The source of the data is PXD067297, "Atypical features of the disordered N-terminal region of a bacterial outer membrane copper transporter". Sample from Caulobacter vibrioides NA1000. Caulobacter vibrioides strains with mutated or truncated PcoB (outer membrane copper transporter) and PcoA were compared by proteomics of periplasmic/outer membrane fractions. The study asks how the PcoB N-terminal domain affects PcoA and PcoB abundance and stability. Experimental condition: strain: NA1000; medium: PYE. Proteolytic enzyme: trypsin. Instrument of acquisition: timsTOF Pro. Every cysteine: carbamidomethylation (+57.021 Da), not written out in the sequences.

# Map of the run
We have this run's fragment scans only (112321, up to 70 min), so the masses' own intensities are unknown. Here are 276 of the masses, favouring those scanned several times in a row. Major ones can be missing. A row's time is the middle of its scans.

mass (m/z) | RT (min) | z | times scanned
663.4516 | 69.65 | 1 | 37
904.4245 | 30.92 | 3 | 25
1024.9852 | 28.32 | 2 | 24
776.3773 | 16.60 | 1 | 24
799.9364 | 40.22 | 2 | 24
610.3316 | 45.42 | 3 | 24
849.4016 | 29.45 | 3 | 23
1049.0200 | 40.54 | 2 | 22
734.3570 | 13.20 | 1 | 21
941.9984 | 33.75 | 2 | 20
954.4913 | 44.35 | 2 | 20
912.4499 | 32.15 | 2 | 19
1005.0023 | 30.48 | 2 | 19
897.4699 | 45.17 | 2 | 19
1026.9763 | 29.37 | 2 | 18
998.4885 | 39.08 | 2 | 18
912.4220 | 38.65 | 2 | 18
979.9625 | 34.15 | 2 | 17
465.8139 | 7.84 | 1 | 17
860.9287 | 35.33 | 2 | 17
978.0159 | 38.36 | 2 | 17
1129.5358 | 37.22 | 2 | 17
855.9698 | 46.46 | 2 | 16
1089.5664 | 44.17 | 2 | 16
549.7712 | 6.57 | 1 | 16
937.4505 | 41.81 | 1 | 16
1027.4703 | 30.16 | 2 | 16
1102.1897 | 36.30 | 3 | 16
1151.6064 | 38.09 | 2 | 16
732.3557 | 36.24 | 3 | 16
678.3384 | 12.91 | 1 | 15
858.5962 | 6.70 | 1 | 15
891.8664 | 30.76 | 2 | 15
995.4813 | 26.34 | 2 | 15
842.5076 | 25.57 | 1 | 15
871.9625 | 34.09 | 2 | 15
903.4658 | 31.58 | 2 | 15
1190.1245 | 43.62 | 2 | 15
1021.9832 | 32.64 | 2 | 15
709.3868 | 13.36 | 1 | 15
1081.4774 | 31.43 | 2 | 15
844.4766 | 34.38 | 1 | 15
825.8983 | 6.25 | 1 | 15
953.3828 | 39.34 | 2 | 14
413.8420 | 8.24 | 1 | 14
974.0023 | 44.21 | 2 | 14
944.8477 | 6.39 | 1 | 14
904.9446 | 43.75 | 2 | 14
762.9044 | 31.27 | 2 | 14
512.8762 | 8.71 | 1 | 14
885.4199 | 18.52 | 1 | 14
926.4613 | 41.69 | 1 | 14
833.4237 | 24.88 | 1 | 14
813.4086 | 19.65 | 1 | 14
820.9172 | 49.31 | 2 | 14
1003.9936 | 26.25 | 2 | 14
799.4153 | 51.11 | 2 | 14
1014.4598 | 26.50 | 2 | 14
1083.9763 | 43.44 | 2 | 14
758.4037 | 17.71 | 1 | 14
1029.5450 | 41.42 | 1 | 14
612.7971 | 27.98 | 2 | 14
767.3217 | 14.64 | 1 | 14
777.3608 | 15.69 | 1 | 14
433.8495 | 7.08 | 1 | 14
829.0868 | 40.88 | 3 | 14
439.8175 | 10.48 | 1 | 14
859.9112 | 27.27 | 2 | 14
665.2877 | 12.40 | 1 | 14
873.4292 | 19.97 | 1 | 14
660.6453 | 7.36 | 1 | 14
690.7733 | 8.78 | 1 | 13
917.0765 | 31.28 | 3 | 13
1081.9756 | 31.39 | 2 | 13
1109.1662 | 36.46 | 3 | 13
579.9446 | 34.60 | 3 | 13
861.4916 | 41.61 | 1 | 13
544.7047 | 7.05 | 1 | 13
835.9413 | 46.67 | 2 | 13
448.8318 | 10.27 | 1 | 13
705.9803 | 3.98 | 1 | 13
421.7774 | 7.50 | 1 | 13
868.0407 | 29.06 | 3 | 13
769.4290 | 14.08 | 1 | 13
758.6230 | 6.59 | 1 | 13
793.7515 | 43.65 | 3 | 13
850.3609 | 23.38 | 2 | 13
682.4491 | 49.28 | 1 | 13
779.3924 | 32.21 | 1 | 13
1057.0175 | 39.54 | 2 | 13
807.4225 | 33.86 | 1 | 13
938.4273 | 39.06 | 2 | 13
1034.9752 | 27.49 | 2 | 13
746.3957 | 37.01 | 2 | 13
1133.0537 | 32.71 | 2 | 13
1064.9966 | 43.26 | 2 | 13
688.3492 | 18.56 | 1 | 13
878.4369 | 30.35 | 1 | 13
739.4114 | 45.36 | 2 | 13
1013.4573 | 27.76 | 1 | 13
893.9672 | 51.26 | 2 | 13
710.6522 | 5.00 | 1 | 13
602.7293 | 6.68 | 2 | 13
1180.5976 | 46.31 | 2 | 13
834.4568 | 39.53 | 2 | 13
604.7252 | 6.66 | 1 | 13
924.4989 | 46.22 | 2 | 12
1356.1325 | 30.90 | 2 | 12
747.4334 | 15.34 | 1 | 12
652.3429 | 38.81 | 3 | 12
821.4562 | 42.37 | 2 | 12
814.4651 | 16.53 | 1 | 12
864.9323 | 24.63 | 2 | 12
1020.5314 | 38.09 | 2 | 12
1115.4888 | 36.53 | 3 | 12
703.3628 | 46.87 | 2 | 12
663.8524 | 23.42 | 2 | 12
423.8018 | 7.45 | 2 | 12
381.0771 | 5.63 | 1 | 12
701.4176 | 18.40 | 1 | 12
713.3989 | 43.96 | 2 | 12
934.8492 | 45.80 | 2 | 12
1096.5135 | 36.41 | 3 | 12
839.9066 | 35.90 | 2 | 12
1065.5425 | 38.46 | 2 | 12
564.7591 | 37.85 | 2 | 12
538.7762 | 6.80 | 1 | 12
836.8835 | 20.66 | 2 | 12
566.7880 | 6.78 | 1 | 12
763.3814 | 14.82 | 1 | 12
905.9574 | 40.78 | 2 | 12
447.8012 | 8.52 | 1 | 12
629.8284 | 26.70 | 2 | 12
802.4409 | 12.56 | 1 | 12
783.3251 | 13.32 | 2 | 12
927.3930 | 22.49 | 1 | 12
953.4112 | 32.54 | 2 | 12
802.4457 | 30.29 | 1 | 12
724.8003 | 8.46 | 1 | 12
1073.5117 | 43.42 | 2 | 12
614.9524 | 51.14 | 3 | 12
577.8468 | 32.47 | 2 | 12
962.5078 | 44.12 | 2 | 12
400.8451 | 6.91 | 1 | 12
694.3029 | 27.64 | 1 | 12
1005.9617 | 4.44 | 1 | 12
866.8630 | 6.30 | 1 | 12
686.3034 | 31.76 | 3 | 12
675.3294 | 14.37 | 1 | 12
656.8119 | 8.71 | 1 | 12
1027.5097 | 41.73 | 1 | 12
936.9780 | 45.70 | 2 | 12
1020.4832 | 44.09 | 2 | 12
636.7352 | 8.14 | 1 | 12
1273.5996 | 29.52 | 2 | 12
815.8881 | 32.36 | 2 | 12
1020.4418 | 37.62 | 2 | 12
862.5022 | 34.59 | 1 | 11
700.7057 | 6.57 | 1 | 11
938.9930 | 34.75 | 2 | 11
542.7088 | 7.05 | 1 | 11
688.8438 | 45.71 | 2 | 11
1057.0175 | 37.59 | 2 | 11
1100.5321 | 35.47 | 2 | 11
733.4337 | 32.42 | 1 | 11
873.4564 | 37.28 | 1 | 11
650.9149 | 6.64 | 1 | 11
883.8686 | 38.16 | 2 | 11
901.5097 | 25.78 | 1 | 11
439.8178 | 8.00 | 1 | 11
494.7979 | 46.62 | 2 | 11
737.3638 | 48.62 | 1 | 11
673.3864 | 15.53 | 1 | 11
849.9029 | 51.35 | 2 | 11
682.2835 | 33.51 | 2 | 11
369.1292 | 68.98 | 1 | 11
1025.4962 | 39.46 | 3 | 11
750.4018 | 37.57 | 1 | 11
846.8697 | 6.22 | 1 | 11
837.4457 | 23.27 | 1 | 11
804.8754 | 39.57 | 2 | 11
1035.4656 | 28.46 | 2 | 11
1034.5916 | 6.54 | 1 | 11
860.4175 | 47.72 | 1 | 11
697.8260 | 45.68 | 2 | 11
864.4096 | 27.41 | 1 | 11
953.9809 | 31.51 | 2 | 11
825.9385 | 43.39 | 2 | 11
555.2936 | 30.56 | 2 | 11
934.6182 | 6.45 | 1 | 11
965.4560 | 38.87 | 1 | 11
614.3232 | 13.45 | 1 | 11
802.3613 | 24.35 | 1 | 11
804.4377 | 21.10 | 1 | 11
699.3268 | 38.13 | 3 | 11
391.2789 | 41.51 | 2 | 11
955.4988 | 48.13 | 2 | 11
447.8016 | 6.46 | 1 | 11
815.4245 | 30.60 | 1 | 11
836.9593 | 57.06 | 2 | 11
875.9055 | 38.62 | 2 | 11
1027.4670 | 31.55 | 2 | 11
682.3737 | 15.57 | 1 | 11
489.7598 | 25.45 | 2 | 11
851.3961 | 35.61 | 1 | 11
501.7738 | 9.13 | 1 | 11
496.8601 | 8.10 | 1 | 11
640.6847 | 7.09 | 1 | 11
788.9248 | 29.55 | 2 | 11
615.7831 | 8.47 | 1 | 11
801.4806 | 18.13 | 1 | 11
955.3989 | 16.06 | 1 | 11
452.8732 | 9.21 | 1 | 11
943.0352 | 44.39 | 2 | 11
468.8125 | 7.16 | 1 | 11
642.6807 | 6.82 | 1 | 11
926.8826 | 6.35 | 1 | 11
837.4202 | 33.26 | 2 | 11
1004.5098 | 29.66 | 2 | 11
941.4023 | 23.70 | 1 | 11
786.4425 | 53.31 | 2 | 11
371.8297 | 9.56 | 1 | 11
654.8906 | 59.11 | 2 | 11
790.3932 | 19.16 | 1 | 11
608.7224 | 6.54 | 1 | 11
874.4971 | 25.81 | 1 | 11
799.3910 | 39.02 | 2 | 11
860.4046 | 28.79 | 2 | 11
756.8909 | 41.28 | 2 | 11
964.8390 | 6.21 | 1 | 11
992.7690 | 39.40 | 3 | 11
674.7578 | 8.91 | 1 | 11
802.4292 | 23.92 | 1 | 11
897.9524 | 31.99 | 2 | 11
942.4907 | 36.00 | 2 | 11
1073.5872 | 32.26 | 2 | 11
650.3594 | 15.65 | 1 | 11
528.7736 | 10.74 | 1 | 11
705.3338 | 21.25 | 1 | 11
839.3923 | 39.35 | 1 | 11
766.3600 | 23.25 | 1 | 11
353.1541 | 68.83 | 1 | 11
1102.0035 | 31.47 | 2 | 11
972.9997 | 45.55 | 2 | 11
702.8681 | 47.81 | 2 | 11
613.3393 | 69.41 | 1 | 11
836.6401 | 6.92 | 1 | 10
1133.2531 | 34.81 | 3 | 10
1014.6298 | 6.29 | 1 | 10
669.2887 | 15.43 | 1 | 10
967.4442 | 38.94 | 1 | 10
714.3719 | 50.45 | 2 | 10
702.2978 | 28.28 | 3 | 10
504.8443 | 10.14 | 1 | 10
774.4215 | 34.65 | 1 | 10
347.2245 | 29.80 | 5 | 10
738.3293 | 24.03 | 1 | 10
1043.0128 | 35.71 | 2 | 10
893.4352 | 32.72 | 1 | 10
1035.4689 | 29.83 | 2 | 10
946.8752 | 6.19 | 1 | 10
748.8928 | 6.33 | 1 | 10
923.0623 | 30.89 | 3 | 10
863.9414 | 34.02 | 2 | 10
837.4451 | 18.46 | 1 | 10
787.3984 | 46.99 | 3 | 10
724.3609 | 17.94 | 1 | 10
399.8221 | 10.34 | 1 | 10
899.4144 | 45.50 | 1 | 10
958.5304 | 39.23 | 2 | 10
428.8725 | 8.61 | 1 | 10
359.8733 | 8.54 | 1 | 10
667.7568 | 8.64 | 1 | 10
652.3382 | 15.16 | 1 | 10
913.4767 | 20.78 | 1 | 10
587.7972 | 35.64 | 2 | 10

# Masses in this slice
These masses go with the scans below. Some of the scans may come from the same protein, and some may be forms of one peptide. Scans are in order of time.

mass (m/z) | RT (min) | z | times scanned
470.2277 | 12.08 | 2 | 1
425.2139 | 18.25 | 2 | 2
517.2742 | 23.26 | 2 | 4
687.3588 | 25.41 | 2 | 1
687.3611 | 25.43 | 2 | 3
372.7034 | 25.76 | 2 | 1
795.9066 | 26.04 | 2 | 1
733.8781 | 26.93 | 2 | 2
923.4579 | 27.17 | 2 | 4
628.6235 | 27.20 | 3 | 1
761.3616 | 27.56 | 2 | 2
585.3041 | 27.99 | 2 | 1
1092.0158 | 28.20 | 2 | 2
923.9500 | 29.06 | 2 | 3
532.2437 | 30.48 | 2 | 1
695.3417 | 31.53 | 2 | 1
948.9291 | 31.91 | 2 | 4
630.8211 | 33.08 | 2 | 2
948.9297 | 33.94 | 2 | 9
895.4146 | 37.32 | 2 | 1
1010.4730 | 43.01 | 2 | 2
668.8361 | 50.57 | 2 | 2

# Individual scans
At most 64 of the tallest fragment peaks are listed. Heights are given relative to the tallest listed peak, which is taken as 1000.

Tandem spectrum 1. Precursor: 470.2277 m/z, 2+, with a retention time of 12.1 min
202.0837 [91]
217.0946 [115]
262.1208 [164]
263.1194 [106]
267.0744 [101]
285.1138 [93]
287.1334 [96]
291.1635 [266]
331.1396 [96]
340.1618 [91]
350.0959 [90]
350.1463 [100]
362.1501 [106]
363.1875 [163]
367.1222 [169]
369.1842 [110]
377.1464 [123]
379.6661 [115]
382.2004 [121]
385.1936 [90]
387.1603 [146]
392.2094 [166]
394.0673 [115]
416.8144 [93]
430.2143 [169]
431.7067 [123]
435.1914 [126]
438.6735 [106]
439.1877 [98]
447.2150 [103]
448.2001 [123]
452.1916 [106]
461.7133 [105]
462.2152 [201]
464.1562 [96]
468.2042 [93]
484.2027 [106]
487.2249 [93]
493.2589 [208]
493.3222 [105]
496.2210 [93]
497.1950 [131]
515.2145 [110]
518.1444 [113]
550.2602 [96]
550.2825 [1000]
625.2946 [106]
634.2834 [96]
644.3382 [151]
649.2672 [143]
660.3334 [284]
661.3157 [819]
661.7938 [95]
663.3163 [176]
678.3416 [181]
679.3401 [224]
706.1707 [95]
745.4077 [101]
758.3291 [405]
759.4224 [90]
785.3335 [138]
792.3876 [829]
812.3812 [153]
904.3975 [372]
Proposed peptide: FNQGTTSGK
Posterior probability: 99%
Source protein: TonB-dependent receptor (CCNA_01859, A0A0H3C8C8)
Interpreted peaks: 291.1635 is y3, 392.2094 is y4, 493.2589 is y5, 550.2825 is y6, 678.3416 is y7, 792.3876 is y8, 262.1208 is b2, 660.3334 is y7-H2O, 661.3157 is y7-NH3, 461.7133 is parent-NH3++, 287.1334 is internal QGT

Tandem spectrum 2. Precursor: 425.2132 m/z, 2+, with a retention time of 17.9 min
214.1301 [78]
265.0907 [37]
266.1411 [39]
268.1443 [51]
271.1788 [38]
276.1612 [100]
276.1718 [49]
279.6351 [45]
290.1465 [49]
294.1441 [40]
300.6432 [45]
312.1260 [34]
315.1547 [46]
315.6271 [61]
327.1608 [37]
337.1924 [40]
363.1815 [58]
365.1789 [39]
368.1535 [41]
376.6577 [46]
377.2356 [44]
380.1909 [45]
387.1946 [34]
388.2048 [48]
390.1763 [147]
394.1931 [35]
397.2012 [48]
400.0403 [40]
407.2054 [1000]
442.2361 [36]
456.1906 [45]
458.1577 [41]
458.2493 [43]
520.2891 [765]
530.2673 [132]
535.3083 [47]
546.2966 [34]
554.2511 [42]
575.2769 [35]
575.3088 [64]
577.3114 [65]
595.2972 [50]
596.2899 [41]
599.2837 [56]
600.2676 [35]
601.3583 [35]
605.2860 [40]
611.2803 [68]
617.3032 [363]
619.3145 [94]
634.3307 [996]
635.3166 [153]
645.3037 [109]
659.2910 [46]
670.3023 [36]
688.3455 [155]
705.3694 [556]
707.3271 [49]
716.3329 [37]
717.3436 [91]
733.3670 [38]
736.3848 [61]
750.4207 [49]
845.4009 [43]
Proposed peptide: GSANIMTR
Posterior probability: 99%
Source protein: TonB-dependent receptor (CCNA_01859, A0A0H3C8C8)
Interpreted peaks: 407.2054 is y3, 520.2891 is y4, 634.3307 is y5, 705.3694 is y6, 390.1763 is y3-NH3, 617.3032 is y5-NH3, 688.3455 is y6-NH3, 312.1260 is b4-H2O

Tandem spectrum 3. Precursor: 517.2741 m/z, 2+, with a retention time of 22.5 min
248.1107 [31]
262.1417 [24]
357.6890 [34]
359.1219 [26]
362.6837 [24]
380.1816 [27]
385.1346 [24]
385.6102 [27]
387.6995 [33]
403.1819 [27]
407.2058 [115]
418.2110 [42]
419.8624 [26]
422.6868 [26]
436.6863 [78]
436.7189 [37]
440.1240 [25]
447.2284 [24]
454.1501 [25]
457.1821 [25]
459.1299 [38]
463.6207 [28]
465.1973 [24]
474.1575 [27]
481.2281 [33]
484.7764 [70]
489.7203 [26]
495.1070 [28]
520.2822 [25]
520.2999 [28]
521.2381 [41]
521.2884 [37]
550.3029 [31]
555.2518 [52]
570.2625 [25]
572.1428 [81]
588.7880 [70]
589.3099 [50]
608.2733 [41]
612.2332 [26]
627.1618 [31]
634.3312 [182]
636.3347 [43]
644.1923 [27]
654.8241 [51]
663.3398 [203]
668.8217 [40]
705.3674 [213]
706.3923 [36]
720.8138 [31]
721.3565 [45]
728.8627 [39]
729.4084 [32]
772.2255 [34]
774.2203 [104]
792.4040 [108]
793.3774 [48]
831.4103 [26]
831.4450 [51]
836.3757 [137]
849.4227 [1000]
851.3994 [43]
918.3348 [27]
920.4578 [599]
Compared with scan 2, the neutral mass is about 184.12 Da heavier. The peaks in common include scan 2's y3, y5 and y6.
Proposed peptide: IAGSANIMTR
Posterior probability: 99%
Source protein: TonB-dependent receptor (CCNA_01859, A0A0H3C8C8)
Interpreted peaks: 407.2058 is y3, 634.3312 is y5, 705.3674 is y6, 792.4040 is y7, 849.4227 is y8, 920.4578 is y9, 387.6995 is y7-H2O++, 831.4103 is y8-H2O

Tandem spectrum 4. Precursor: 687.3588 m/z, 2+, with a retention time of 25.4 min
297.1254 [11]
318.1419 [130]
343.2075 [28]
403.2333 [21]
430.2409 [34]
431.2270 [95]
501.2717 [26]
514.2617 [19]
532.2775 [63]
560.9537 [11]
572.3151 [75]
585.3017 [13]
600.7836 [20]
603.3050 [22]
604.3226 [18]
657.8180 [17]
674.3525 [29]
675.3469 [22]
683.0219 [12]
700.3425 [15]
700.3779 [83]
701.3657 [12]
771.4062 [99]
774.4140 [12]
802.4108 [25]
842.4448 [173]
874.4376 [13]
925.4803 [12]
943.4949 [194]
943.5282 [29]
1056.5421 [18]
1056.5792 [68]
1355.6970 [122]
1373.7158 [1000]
Proposed peptide: PGYLTAAQAASAPR
Posterior probability: 99%
Source protein: TonB-dependent receptor (CCNA_01859, A0A0H3C8C8)
Interpreted peaks: 343.2075 is y3, 430.2409 is y4, 501.2717 is y5, 572.3151 is y6, 700.3779 is y7, 771.4062 is y8, 842.4448 is y9, 943.4949 is y10, 1056.5792 is y11, 318.1419 is b3, 431.2270 is b4, 532.2775 is b5, 603.3050 is b6, 674.3525 is b7, 802.4108 is b8, 925.4803 is y10-H2O, 514.2617 is b5-H2O, 585.3017 is b6-H2O, 403.2333 is a4, 774.4140 is a8, 1373.7158 is parent

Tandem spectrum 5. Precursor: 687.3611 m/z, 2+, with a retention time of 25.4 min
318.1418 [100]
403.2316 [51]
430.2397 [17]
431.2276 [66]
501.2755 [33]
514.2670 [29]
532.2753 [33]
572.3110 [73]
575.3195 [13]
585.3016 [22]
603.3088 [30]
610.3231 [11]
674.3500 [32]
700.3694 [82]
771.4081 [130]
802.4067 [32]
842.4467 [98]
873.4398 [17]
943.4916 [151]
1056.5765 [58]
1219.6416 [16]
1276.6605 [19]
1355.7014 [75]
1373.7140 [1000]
The same precursor as scan 4 and at about the same time. The peaks in common include scan 4's y4, y5, y6, y7, y8, y9, y10 and y11.
Proposed peptide: PGYLTAAQAASAPR
Posterior probability: 99%
Source protein: TonB-dependent receptor (CCNA_01859, A0A0H3C8C8)
Interpreted peaks: 430.2397 is y4, 501.2755 is y5, 572.3110 is y6, 700.3694 is y7, 771.4081 is y8, 842.4467 is y9, 943.4916 is y10, 1056.5765 is y11, 1219.6416 is y12, 610.3231 is y12++, 1276.6605 is y13, 318.1418 is b3, 431.2276 is b4, 532.2753 is b5, 603.3088 is b6, 674.3500 is b7, 802.4067 is b8, 873.4398 is b9, 514.2670 is b5-H2O, 585.3016 is b6-H2O, 403.2316 is a4, 575.3195 is a6, 1373.7140 is parent

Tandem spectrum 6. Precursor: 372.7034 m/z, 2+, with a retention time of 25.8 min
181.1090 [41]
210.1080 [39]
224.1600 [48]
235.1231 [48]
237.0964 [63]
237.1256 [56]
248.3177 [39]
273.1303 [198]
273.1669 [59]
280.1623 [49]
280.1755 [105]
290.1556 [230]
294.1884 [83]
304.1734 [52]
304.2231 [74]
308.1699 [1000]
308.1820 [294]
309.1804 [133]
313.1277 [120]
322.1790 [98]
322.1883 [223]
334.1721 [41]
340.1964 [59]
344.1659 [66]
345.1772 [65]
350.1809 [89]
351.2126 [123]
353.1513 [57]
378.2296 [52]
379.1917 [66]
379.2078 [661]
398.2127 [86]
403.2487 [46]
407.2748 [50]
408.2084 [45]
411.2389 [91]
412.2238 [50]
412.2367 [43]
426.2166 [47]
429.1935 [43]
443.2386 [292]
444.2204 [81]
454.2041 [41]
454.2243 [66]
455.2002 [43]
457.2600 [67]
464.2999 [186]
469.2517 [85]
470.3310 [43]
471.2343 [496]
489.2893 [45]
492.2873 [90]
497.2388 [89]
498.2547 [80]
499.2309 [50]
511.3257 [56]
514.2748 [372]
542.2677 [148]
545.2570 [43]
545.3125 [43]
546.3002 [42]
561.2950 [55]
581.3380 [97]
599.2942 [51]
Proposed peptide: YGLHAIA
Posterior probability: 50%
Alternative assignments: something unlisted [50%]
Source protein: TonB-dependent receptor (CCNA_01859, A0A0H3C8C8), if the peptide is right
Interpreted peaks: 411.2389 is y4, 581.3380 is y6, 334.1721 is b3, 471.2343 is b4, 542.2677 is b5, 443.2386 is a4, 514.2748 is a5

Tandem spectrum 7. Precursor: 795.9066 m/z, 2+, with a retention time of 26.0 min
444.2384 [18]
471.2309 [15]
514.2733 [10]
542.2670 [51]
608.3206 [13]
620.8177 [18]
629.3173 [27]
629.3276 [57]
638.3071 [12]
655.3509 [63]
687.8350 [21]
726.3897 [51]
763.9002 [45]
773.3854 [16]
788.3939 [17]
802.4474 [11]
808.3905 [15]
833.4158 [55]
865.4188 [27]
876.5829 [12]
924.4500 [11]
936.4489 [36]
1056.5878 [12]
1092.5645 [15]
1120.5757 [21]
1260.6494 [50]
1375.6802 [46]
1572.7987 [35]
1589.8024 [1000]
Proposed peptide: YGLHAIAGSANIM(+15.99)TR
Posterior probability: 90%
Source protein: TonB-dependent receptor (CCNA_01859, A0A0H3C8C8)
Interpreted peaks: 808.3905 is y7, 865.4188 is y8, 936.4489 is y9, 1120.5757 is y11, 629.3173 is y12++, 471.2309 is b4, 542.2670 is b5, 655.3509 is b6, 726.3897 is b7, 514.2733 is a5, 763.9002 is parent-CH4SO++

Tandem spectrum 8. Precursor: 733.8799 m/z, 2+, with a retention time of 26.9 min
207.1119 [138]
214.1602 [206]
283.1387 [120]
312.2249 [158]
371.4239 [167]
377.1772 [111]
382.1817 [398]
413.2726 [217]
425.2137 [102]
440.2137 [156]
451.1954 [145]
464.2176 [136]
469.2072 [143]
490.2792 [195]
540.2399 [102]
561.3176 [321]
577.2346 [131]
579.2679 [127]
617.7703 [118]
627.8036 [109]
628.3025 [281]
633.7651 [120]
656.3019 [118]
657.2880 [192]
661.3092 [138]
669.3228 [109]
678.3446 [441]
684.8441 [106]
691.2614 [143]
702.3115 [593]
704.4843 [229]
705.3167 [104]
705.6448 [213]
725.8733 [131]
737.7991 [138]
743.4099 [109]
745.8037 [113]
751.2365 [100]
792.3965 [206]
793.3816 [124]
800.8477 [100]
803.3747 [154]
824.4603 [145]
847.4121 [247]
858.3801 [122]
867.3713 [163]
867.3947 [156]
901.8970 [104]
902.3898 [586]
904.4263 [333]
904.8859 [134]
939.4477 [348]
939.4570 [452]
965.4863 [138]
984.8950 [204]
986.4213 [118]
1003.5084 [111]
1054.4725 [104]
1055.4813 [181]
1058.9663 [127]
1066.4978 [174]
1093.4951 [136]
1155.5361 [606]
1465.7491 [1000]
Proposed peptide: VLVTDFNQGTTSGK
Posterior probability: 90%
Source protein: TonB-dependent receptor (CCNA_01859, A0A0H3C8C8)
Interpreted peaks: 678.3446 is y7, 792.3965 is y8, 939.4570 is y9, 1054.4725 is y10, 1155.5361 is y11, 627.8036 is y12++, 312.2249 is b3, 413.2726 is b4, 661.3092 is y7-NH3

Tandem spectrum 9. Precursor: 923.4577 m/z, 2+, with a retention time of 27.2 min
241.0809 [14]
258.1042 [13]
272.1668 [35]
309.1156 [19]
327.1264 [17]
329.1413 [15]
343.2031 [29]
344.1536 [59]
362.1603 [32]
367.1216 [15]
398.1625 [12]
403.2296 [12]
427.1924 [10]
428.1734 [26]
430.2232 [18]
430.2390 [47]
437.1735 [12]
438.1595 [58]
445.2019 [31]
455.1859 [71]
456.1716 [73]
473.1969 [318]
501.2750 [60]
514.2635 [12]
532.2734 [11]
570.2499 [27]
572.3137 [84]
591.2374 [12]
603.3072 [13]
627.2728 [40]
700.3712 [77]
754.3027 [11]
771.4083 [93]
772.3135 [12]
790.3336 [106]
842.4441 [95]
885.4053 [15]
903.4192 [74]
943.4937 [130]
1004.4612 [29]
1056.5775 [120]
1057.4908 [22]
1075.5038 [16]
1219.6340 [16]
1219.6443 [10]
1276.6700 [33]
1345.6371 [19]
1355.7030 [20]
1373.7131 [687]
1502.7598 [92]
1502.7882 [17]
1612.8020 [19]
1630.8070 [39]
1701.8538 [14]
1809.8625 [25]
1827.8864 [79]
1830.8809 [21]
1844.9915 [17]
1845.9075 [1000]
Against scan 5, the neutral mass is about 472.19 Da heavier. The peaks in common include scan 5's y6, y7, y8, y9, y10, y11, y12 and y13. Shifted by that mass: scan 5's b3 to 790.3336 (b8 here), b4 to 903.4192 (b9 here), b5 to 1004.4612 (b10 here), b6 to 1075.5038 (b11 here), b9 to 1345.6371 (b14 here).
Proposed peptide: GSAQEPGYLTAAQAASAPR
Posterior probability: 99%
Source protein: TonB-dependent receptor (CCNA_01859, A0A0H3C8C8)
Interpreted peaks: 272.1668 is y2, 343.2031 is y3, 430.2390 is y4, 501.2750 is y5, 572.3137 is y6, 700.3712 is y7, 771.4083 is y8, 842.4441 is y9, 943.4937 is y10, 1056.5775 is y11, 1219.6443 is y12, 1276.6700 is y13, 1373.7131 is y14, 1502.7598 is y15, 1630.8070 is y16, 1701.8538 is y17, 344.1536 is b4, 473.1969 is b5, 570.2499 is b6, 627.2728 is b7, 790.3336 is b8, 903.4192 is b9, 1004.4612 is b10, 1075.5038 is b11, 1345.6371 is b14, 1355.7030 is y14-H2O, 1612.8020 is y16-H2O, 327.1264 is b4-NH3, 455.1859 is b5-H2O, 456.1716 is b5-NH3, 885.4053 is b9-H2O, 1057.4908 is b11-H2O, 445.2019 is a5, 1845.9075 is parent, 532.2734 is internal PGYLT, 603.3072 is internal PGYLTA

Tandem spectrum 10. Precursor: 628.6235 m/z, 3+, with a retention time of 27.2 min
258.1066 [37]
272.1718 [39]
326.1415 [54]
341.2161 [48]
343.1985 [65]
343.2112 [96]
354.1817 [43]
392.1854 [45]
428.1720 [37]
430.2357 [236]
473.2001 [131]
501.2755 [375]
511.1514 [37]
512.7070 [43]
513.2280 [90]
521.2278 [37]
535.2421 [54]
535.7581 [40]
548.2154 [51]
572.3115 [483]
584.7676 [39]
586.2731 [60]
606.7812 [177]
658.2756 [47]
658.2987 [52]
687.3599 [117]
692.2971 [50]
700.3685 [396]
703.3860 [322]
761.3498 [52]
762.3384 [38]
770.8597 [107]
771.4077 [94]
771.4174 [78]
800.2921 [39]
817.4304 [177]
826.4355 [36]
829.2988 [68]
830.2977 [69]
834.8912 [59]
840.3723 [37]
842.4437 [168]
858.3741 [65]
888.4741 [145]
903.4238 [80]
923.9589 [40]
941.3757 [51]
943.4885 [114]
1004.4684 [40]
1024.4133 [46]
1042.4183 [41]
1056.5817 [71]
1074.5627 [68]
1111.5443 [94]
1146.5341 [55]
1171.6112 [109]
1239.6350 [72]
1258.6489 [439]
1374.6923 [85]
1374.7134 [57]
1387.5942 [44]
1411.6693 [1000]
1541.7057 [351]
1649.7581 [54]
Relative to scan 9, this peptide measures about 37.95 Da heavier. Shared peaks include scan 9's y4, y5, y6, y7, y8, y9, y10 and y11. Moved by the same mass: scan 9's b5 to 511.1514, b9 to 941.3757, b10 to 1042.4183.
Proposed peptide: GSAQEPGYLTAAQAASAPR with a calcium ion in place of two protons (+37.947 Da) (unlocalised)
Posterior probability: 90%
Source protein: TonB-dependent receptor (CCNA_01859, A0A0H3C8C8)
Interpreted peaks: 272.1718 is y2, 343.2112 is y3, 430.2357 is y4, 501.2755 is y5, 572.3115 is y6, 700.3685 is y7, 771.4077 is y8, 842.4437 is y9, 943.4885 is y10, 1056.5817 is y11, 687.3599 is y14++, 770.8597 is y15++, 834.8912 is y16++, 511.1514 is b5, 941.3757 is b9, 1042.4183 is b10, 1258.6489 is y13-H2O, 762.3384 is y15-NH3++, 326.1415 is b4-H2O, 1024.4133 is b10-H2O

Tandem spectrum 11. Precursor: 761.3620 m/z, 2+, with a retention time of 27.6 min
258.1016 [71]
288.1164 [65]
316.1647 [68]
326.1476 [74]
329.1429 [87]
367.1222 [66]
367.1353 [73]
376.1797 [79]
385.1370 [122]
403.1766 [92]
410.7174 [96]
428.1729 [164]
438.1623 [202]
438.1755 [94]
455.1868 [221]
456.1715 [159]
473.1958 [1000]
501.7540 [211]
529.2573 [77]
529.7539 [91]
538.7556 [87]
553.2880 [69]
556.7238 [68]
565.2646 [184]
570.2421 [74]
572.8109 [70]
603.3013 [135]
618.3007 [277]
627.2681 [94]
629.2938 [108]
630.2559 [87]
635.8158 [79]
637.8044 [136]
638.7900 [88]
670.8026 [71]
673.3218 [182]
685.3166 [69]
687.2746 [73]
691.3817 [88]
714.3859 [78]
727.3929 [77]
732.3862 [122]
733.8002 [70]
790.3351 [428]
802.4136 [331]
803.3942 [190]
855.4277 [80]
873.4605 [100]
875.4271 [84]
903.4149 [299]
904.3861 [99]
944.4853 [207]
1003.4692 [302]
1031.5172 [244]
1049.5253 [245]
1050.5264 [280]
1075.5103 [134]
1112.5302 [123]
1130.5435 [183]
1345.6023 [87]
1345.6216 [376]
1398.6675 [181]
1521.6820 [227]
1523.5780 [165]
Against scan 9, this peptide measures about 324.19 Da lighter. Recurring here: scan 9's b5, b6, b7, b8, b9, b11 and b14. Moved by the same mass: scan 9's y7 to 376.1797 (y4 here), y11 to 732.3862 (y8 here), y14 to 1049.5253 (y11 here).
Proposed peptide: GSAQEPGYLTAAQAAS
Posterior probability: 99%
Source protein: TonB-dependent receptor (CCNA_01859, A0A0H3C8C8)
Interpreted peaks: 376.1797 is y4, 732.3862 is y8, 1049.5253 is y11, 473.1958 is b5, 570.2421 is b6, 627.2681 is b7, 790.3351 is b8, 903.4149 is b9, 1075.5103 is b11, 1345.6216 is b14, 714.3859 is y8-H2O, 1031.5172 is y11-H2O, 326.1476 is b4-H2O, 455.1868 is b5-H2O, 456.1715 is b5-NH3, 1398.6675 is b15-H2O, 329.1429 is internal AQE, 1050.5264 is y11 13C

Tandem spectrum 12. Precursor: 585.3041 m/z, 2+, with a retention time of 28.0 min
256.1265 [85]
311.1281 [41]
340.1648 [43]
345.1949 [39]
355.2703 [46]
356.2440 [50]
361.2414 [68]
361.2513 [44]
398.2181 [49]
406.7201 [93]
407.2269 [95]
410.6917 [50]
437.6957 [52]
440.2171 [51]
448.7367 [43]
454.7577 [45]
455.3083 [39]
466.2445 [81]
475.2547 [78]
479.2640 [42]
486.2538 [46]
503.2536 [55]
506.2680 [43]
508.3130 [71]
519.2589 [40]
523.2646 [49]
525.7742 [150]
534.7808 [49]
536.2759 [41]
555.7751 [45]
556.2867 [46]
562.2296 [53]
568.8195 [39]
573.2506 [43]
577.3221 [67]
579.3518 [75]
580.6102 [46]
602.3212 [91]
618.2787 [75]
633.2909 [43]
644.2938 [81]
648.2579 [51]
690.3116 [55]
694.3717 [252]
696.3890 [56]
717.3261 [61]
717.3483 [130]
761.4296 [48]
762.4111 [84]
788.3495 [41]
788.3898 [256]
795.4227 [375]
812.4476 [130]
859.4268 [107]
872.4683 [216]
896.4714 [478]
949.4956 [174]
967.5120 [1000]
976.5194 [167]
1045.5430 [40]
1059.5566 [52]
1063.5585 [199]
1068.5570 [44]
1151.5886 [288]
Proposed peptide: TTATTDAFTLK
Posterior probability: 99%
Source protein: C4-dicarboxylate transport protein (CCNA_00264, A0A0H3C369)
Interpreted peaks: 361.2414 is y3, 508.3130 is y4, 579.3518 is y5, 694.3717 is y6, 795.4227 is y7, 398.2181 is y7++, 896.4714 is y8, 448.7367 is y8++, 967.5120 is y9, 1068.5570 is y10, 534.7808 is y10++, 949.4956 is y9-H2O, 475.2547 is y9-H2O++, 525.7742 is y10-H2O++, 256.1265 is b3-H2O, 573.2506 is b6-H2O, 644.2938 is b7-H2O

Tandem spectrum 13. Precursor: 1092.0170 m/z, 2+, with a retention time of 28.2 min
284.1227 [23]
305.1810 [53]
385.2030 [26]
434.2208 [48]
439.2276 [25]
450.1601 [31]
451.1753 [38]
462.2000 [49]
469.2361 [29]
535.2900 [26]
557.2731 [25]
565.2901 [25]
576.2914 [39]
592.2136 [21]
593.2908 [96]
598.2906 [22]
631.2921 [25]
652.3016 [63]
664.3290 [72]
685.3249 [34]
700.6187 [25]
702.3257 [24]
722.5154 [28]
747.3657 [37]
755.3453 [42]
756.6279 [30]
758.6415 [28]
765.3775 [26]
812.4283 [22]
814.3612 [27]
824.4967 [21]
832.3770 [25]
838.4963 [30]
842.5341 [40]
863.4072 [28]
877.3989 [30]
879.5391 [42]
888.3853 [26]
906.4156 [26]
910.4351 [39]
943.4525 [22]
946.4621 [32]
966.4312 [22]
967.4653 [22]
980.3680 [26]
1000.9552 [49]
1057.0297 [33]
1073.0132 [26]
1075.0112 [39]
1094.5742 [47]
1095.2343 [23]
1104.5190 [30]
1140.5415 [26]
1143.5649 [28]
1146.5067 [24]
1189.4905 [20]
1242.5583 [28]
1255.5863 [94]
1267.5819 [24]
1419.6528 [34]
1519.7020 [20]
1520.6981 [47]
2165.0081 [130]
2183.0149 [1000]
Proposed peptide: ALTGSYATYDAQVSTGYETGK
Posterior probability: 90%
Source protein: TonB-dependent receptor (CCNA_01859, A0A0H3C8C8)
Interpreted peaks: 305.1810 is y3, 434.2208 is y4, 755.3453 is y7, 1140.5415 is y11, 1255.5863 is y12, 1519.7020 is y14, 877.3989 is y16++, 593.2908 is b6, 664.3290 is b7, 765.3775 is b8, 1242.5583 is b12, 747.3657 is b8-H2O, 910.4351 is b9-H2O, 2183.0149 is parent

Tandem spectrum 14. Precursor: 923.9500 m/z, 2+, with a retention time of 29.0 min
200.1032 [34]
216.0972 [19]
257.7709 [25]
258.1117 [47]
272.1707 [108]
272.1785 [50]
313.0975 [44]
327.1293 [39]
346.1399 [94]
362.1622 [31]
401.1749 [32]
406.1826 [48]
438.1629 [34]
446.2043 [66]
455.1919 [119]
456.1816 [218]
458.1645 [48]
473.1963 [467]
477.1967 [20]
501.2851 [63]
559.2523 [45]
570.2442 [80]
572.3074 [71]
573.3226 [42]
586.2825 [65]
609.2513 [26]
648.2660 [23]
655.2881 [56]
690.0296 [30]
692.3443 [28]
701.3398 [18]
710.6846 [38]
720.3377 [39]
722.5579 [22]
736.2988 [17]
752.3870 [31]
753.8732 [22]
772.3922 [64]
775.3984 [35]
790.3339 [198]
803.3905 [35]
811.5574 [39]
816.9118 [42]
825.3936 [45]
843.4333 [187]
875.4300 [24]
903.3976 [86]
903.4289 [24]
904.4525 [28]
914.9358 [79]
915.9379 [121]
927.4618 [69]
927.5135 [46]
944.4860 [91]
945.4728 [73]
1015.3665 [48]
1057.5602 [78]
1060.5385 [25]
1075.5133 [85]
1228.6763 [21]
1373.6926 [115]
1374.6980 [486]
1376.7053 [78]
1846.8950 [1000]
Compared with scan 9, this peptide measures about 0.98 Da heavier. Recurring here: scan 9's b5, b6, b8, b9, b11, y2, y5 and y6. Moved by the same mass: scan 9's y8 to 772.3922, y9 to 843.4333, y10 to 944.4860, y11 to 1057.5602, y14 to 1374.6980.
Proposed peptide: GSAQEPGYLTAAQ(+0.98)AASAPR
Posterior probability: 98%
Source protein: TonB-dependent receptor (CCNA_01859, A0A0H3C8C8)
Interpreted peaks: 272.1707 is y2, 501.2851 is y5, 572.3074 is y6, 772.3922 is y8, 843.4333 is y9, 944.4860 is y10, 1057.5602 is y11, 1374.6980 is y14, 752.3870 is y15++, 216.0972 is b3, 473.1963 is b5, 570.2442 is b6, 790.3339 is b8, 903.4289 is b9, 1075.5133 is b11, 927.4618 is y10-NH3, 327.1293 is b4-NH3, 455.1919 is b5-H2O, 456.1816 is b5-NH3, 609.2513 is b7-H2O, 914.9358 is parent-H2O++, 1846.8950 is parent, 200.1032 is internal AQ

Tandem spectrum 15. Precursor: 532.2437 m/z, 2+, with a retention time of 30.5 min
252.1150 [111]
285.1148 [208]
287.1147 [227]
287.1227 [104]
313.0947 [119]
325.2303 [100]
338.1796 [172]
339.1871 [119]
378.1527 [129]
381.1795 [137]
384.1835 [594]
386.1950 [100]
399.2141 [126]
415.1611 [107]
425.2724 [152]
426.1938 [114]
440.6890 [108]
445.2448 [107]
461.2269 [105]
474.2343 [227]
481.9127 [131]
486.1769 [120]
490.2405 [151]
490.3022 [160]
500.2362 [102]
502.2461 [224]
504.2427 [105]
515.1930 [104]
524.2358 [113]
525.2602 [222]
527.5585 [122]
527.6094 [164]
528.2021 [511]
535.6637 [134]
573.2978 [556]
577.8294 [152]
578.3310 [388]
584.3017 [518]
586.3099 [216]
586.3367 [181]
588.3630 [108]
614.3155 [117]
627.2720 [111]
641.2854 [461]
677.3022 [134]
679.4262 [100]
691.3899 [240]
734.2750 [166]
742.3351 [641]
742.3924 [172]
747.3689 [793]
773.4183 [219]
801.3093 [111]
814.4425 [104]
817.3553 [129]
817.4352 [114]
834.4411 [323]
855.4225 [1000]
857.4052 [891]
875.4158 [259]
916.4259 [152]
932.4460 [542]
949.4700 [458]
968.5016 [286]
Proposed peptide: MGQYSLHLD
Posterior probability: 99%
Source protein: TonB-dependent receptor (CCNA_01859, A0A0H3C8C8)
Interpreted peaks: 384.1835 is y3, 584.3017 is y5, 747.3689 is y6, 875.4158 is y7, 932.4460 is y8, 817.3553 is b7, 857.4052 is y7-H2O, 338.1796 is internal SLH

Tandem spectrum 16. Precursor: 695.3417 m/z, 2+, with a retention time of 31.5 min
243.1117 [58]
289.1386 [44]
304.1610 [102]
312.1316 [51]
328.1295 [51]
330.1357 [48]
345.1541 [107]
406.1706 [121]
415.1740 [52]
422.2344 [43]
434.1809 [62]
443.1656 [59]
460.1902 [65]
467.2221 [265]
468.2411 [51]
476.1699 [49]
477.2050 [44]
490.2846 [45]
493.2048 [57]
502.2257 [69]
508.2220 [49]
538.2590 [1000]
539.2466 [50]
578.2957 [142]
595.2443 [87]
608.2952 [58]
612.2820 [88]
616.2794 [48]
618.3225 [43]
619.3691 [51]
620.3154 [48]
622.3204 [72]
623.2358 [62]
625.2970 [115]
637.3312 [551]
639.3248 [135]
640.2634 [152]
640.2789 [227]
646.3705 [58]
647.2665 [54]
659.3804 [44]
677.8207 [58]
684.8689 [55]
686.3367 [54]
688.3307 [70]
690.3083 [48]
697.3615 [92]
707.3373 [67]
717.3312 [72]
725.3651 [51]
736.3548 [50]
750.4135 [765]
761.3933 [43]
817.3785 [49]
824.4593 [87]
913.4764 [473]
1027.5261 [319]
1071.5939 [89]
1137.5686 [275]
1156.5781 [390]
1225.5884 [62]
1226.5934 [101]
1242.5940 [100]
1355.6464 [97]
Proposed peptide: FSQNYLVAYRE
Posterior probability: 99%
Source protein: TonB-dependent receptor (CCNA_01859, A0A0H3C8C8)
Interpreted peaks: 304.1610 is y2, 467.2221 is y3, 538.2590 is y4, 637.3312 is y5, 750.4135 is y6, 913.4764 is y7, 1027.5261 is y8, 578.2957 is y9++, 1242.5940 is y10, 477.2050 is b4, 640.2789 is b5, 620.3154 is y5-NH3, 1137.5686 is y9-H2O, 345.1541 is b3-H2O, 460.1902 is b4-NH3, 623.2358 is b5-NH3, 1225.5884 is b10-NH3, 686.3367 is parent-H2O++, 406.1706 is internal QNY, 493.2048 is internal SQNY

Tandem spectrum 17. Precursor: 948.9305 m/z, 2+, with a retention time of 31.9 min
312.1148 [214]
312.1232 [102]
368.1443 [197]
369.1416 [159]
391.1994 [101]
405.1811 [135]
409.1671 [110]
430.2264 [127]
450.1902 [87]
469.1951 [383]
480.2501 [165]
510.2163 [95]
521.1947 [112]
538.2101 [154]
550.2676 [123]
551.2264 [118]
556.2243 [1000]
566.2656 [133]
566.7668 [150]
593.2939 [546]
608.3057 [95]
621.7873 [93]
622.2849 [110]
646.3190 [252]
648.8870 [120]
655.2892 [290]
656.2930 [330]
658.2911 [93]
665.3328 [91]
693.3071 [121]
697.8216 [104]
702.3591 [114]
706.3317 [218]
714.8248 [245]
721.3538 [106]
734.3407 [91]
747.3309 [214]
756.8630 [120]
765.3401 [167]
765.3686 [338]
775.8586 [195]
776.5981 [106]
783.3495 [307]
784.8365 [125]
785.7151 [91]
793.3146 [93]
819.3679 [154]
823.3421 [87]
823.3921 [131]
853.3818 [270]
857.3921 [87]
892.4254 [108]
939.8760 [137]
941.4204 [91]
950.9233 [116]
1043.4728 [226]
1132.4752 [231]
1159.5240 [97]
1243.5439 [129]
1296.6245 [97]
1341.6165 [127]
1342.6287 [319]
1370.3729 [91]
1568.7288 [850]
Proposed peptide: ALTGSYATYDAQVSTGYE
Posterior probability: 99%
Source protein: TonB-dependent receptor (CCNA_01859, A0A0H3C8C8)
Interpreted peaks: 368.1443 is y3, 469.1951 is y4, 556.2243 is y5, 655.2892 is y6, 783.3495 is y7, 1132.4752 is y10, 430.2264 is b5, 593.2939 is b6, 765.3686 is b8, 1043.4728 is b10, 1341.6165 is b13, 538.2101 is y5-H2O, 765.3401 is y7-H2O, 646.3190 is b7-H2O, 1568.7288 is b16-H2O, 409.1671 is internal TGSY

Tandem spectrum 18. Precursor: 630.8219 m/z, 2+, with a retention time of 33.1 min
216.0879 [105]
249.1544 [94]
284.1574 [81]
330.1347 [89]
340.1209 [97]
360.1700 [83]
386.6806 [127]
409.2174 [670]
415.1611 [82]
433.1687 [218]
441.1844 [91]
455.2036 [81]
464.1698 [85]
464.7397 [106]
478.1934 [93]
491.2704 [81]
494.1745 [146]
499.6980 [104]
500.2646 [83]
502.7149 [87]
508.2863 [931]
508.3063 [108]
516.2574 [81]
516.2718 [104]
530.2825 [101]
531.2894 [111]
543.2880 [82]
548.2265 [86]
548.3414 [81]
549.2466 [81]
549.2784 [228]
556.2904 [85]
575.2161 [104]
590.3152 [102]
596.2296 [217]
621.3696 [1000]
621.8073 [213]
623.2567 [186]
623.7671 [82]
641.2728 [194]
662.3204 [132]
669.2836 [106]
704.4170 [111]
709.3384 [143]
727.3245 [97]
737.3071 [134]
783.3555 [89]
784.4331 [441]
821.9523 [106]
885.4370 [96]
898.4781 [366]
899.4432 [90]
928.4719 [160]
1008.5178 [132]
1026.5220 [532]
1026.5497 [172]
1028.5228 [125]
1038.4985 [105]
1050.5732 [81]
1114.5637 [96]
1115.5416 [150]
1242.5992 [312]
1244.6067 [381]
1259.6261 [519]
Relative to scan 16, this peptide measures about 129.04 Da lighter. Moved by the same mass: that scan's y4 to 409.2174 (y3 here), y5 to 508.2863 (y4 here), y6 to 621.3696 (y5 here), y7 to 784.4331 (y6 here), y8 to 898.4781 (y7 here).
Proposed peptide: FSQNYLVAYR
Posterior probability: 99%
Source protein: TonB-dependent receptor (CCNA_01859, A0A0H3C8C8)
Interpreted peaks: 409.2174 is y3, 508.2863 is y4, 621.3696 is y5, 784.4331 is y6, 898.4781 is y7

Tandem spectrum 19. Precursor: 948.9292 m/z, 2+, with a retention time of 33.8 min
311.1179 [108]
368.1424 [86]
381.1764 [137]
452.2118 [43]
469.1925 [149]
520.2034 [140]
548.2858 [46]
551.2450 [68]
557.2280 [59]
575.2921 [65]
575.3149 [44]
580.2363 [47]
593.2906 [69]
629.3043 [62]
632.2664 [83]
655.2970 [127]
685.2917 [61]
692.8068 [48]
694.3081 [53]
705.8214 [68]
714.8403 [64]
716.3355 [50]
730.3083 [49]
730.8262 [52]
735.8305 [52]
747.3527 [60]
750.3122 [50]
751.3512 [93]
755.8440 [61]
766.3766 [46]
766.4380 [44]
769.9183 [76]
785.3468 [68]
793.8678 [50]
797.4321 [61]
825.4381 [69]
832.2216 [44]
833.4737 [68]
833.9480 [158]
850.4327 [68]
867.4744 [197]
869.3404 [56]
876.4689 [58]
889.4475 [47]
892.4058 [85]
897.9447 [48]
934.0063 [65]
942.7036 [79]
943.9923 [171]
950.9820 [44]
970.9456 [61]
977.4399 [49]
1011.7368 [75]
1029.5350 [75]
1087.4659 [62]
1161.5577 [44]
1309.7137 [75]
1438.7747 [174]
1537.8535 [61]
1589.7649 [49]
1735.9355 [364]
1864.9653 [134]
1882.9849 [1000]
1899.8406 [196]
The same precursor as scan 17, but 2 min later. The peaks in common include scan 17's b6, y3, y4 and y6.
Proposed peptide: ALTGSYATYDAQVSTGYE
Posterior probability: 85%
Alternative assignments: something unlisted [15%]
Source protein: TonB-dependent receptor (CCNA_01859, A0A0H3C8C8)
Interpreted peaks: 311.1179 is y2, 368.1424 is y3, 469.1925 is y4, 655.2970 is y6, 593.2906 is b6, 575.2921 is b6-H2O, 747.3527 is b8-H2O

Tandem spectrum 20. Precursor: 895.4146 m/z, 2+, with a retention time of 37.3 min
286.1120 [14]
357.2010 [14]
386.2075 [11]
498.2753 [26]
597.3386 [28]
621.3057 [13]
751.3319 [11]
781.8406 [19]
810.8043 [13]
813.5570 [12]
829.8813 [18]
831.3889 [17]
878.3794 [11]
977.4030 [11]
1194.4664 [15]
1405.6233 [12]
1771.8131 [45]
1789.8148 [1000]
Proposed peptide: MPGVLVTDFNQGTTSGK plus a potassium ion in place of a proton (+37.956 Da), site not determined
Posterior probability: 40%
Alternative assignments: something unlisted [60%]
Source protein: TonB-dependent receptor (CCNA_01859, A0A0H3C8C8), if the peptide is right
Interpreted peaks: 1405.6233 is y13, 829.8813 is y16++, 498.2753 is b5, 597.3386 is b6, 1789.8148 is parent

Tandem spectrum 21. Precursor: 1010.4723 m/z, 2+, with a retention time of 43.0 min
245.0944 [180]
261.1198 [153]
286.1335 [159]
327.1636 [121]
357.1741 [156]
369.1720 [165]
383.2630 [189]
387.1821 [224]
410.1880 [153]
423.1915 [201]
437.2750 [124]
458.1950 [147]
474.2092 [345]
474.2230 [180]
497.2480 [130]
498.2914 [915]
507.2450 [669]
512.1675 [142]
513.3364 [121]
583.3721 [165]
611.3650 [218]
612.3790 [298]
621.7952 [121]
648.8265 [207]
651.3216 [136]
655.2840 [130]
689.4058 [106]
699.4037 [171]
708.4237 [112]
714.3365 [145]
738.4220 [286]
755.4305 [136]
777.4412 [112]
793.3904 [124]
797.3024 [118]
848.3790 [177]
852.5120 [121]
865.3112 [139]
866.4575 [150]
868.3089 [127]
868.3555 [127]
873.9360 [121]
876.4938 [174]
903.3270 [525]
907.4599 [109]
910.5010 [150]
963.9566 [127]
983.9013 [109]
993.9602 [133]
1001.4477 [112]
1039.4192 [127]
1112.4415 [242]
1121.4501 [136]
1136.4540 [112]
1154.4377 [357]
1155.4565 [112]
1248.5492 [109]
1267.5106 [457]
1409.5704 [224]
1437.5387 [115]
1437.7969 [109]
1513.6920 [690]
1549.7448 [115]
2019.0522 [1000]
Proposed peptide: LLIDGVPSNGNDGNM(+15.99)PYLD
Posterior probability: 60%
Alternative assignments: something unlisted [40%]
Source protein: TonB-dependent receptor (CCNA_01859, A0A0H3C8C8), if the peptide is right
Interpreted peaks: 410.1880 is y3, 507.2450 is y4, 1409.5704 is y13, 611.3650 is b6, 708.4237 is b7, 1513.6920 is b15, 437.2750 is b4-H2O, 777.4412 is b8-H2O, 1001.4477 is parent-H2O++

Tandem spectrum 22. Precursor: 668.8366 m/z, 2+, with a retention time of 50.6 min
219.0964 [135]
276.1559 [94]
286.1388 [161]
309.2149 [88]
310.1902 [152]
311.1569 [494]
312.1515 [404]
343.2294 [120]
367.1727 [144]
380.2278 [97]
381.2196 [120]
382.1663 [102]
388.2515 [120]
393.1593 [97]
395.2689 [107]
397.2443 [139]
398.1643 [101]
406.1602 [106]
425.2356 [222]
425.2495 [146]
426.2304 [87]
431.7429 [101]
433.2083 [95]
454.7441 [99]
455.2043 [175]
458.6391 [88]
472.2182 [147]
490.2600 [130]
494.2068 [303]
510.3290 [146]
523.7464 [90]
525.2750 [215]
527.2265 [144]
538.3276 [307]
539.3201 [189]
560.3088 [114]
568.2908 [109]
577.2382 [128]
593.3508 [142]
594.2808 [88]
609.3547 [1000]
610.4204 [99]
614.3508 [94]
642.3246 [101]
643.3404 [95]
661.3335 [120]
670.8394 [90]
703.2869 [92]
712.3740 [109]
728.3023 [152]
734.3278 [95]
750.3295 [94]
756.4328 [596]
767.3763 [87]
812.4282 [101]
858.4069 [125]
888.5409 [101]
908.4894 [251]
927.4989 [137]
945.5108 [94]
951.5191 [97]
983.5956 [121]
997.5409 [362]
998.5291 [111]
Proposed peptide: DPVLLAFSTASSE
Posterior probability: 99%
Source protein: C4-dicarboxylate transport protein (CCNA_00264, A0A0H3C369)
Interpreted peaks: 393.1593 is y4, 494.2068 is y5, 728.3023 is y7, 312.1515 is b3, 425.2356 is b4, 538.3276 is b5, 609.3547 is b6, 756.4328 is b7, 997.5409 is b10-H2O, 397.2443 is a4

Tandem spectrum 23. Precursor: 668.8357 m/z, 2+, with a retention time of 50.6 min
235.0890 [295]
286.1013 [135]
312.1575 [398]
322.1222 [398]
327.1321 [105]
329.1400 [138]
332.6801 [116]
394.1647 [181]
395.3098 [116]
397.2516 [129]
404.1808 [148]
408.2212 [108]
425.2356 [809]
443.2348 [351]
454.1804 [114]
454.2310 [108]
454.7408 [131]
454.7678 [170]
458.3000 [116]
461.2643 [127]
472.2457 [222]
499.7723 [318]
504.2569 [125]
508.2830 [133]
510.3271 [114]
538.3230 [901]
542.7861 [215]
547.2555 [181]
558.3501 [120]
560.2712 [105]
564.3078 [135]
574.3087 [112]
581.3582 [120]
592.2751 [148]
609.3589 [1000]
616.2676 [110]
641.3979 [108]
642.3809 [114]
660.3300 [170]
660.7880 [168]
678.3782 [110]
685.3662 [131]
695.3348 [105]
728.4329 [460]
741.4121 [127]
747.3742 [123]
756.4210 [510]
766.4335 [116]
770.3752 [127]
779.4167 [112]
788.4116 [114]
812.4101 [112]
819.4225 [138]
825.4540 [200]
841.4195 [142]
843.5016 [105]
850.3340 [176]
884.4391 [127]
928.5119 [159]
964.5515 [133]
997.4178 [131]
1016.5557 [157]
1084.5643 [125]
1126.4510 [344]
The same precursor as scan 22 and at about the same time. Shared peaks include scan 22's b3, b4, b5, b6 and b7.
Proposed peptide: DPVLLAFSTASSE
Posterior probability: 99%
Source protein: C4-dicarboxylate transport protein (CCNA_00264, A0A0H3C369)
Interpreted peaks: 235.0890 is y2, 322.1222 is y3, 312.1575 is b3, 425.2356 is b4, 538.3230 is b5, 609.3589 is b6, 756.4210 is b7, 825.4540 is b8-H2O, 1084.5643 is b11-H2O, 510.3271 is a5, 581.3582 is a6, 728.4329 is a7, 660.3300 is parent-NH3++, 641.3979 is internal PVLLAF

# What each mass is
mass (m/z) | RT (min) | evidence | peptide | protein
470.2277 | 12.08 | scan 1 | FNQGTTSGK | TonB-dependent receptor (A0A0H3C8C8)
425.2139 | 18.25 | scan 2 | GSANIMTR | TonB-dependent receptor (A0A0H3C8C8)
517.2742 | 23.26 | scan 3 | IAGSANIMTR | TonB-dependent receptor (A0A0H3C8C8)
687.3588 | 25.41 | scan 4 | PGYLTAAQAASAPR | TonB-dependent receptor (A0A0H3C8C8)
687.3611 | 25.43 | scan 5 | PGYLTAAQAASAPR | TonB-dependent receptor (A0A0H3C8C8)
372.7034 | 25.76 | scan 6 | YGLHAIA (uncertain) | TonB-dependent receptor (A0A0H3C8C8), if the peptide is right
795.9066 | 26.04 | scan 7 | YGLHAIAGSANIM(+15.99)TR | TonB-dependent receptor (A0A0H3C8C8)
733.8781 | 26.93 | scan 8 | VLVTDFNQGTTSGK | TonB-dependent receptor (A0A0H3C8C8)
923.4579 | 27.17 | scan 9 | GSAQEPGYLTAAQAASAPR | TonB-dependent receptor (A0A0H3C8C8)
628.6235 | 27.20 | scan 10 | GSAQEPGYLTAAQAASAPR, carrying a calcium ion in place of two protons (+37.947 Da) at an undetermined site | TonB-dependent receptor (A0A0H3C8C8)
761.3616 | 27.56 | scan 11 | GSAQEPGYLTAAQAAS | TonB-dependent receptor (A0A0H3C8C8)
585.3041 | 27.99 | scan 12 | TTATTDAFTLK | C4-dicarboxylate transport protein (A0A0H3C369)
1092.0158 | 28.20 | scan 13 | ALTGSYATYDAQVSTGYETGK | TonB-dependent receptor (A0A0H3C8C8)
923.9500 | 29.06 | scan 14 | GSAQEPGYLTAAQ(+0.98)AASAPR | TonB-dependent receptor (A0A0H3C8C8)
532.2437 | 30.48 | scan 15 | MGQYSLHLD | TonB-dependent receptor (A0A0H3C8C8)
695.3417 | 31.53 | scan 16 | FSQNYLVAYRE | TonB-dependent receptor (A0A0H3C8C8)
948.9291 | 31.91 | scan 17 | ALTGSYATYDAQVSTGYE | TonB-dependent receptor (A0A0H3C8C8)
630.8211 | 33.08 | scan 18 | FSQNYLVAYR | TonB-dependent receptor (A0A0H3C8C8)
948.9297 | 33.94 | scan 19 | ALTGSYATYDAQVSTGYE | TonB-dependent receptor (A0A0H3C8C8)
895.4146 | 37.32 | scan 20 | MPGVLVTDFNQGTTSGK with a potassium ion in place of a proton (+37.956 Da); the site is not settled (only a guess) | TonB-dependent receptor (A0A0H3C8C8), if the peptide is right
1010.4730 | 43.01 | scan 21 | LLIDGVPSNGNDGNM(+15.99)PYLD (uncertain) | TonB-dependent receptor (A0A0H3C8C8), if the peptide is right
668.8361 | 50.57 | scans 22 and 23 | DPVLLAFSTASSE | C4-dicarboxylate transport protein (A0A0H3C369)

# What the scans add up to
- Scans 1, 2, 3, 4, 5, 7, 8, 9, 10, 11, 13, 14, 15, 16, 17, 18 and 19: 13 peptides of TonB-dependent receptor (CCNA_01859, A0A0H3C8C8). These scans cover residues 86-99, 155-169, 179-210, 248-266 and 281-289 of its 677 residues. Scans 6, 20 and 21 may belong here too.
- Scans 12, 22 and 23: 2 peptides of C4-dicarboxylate transport protein (CCNA_00264, A0A0H3C369). These scans cover residues 121-131 and 259-271 of its 417 residues.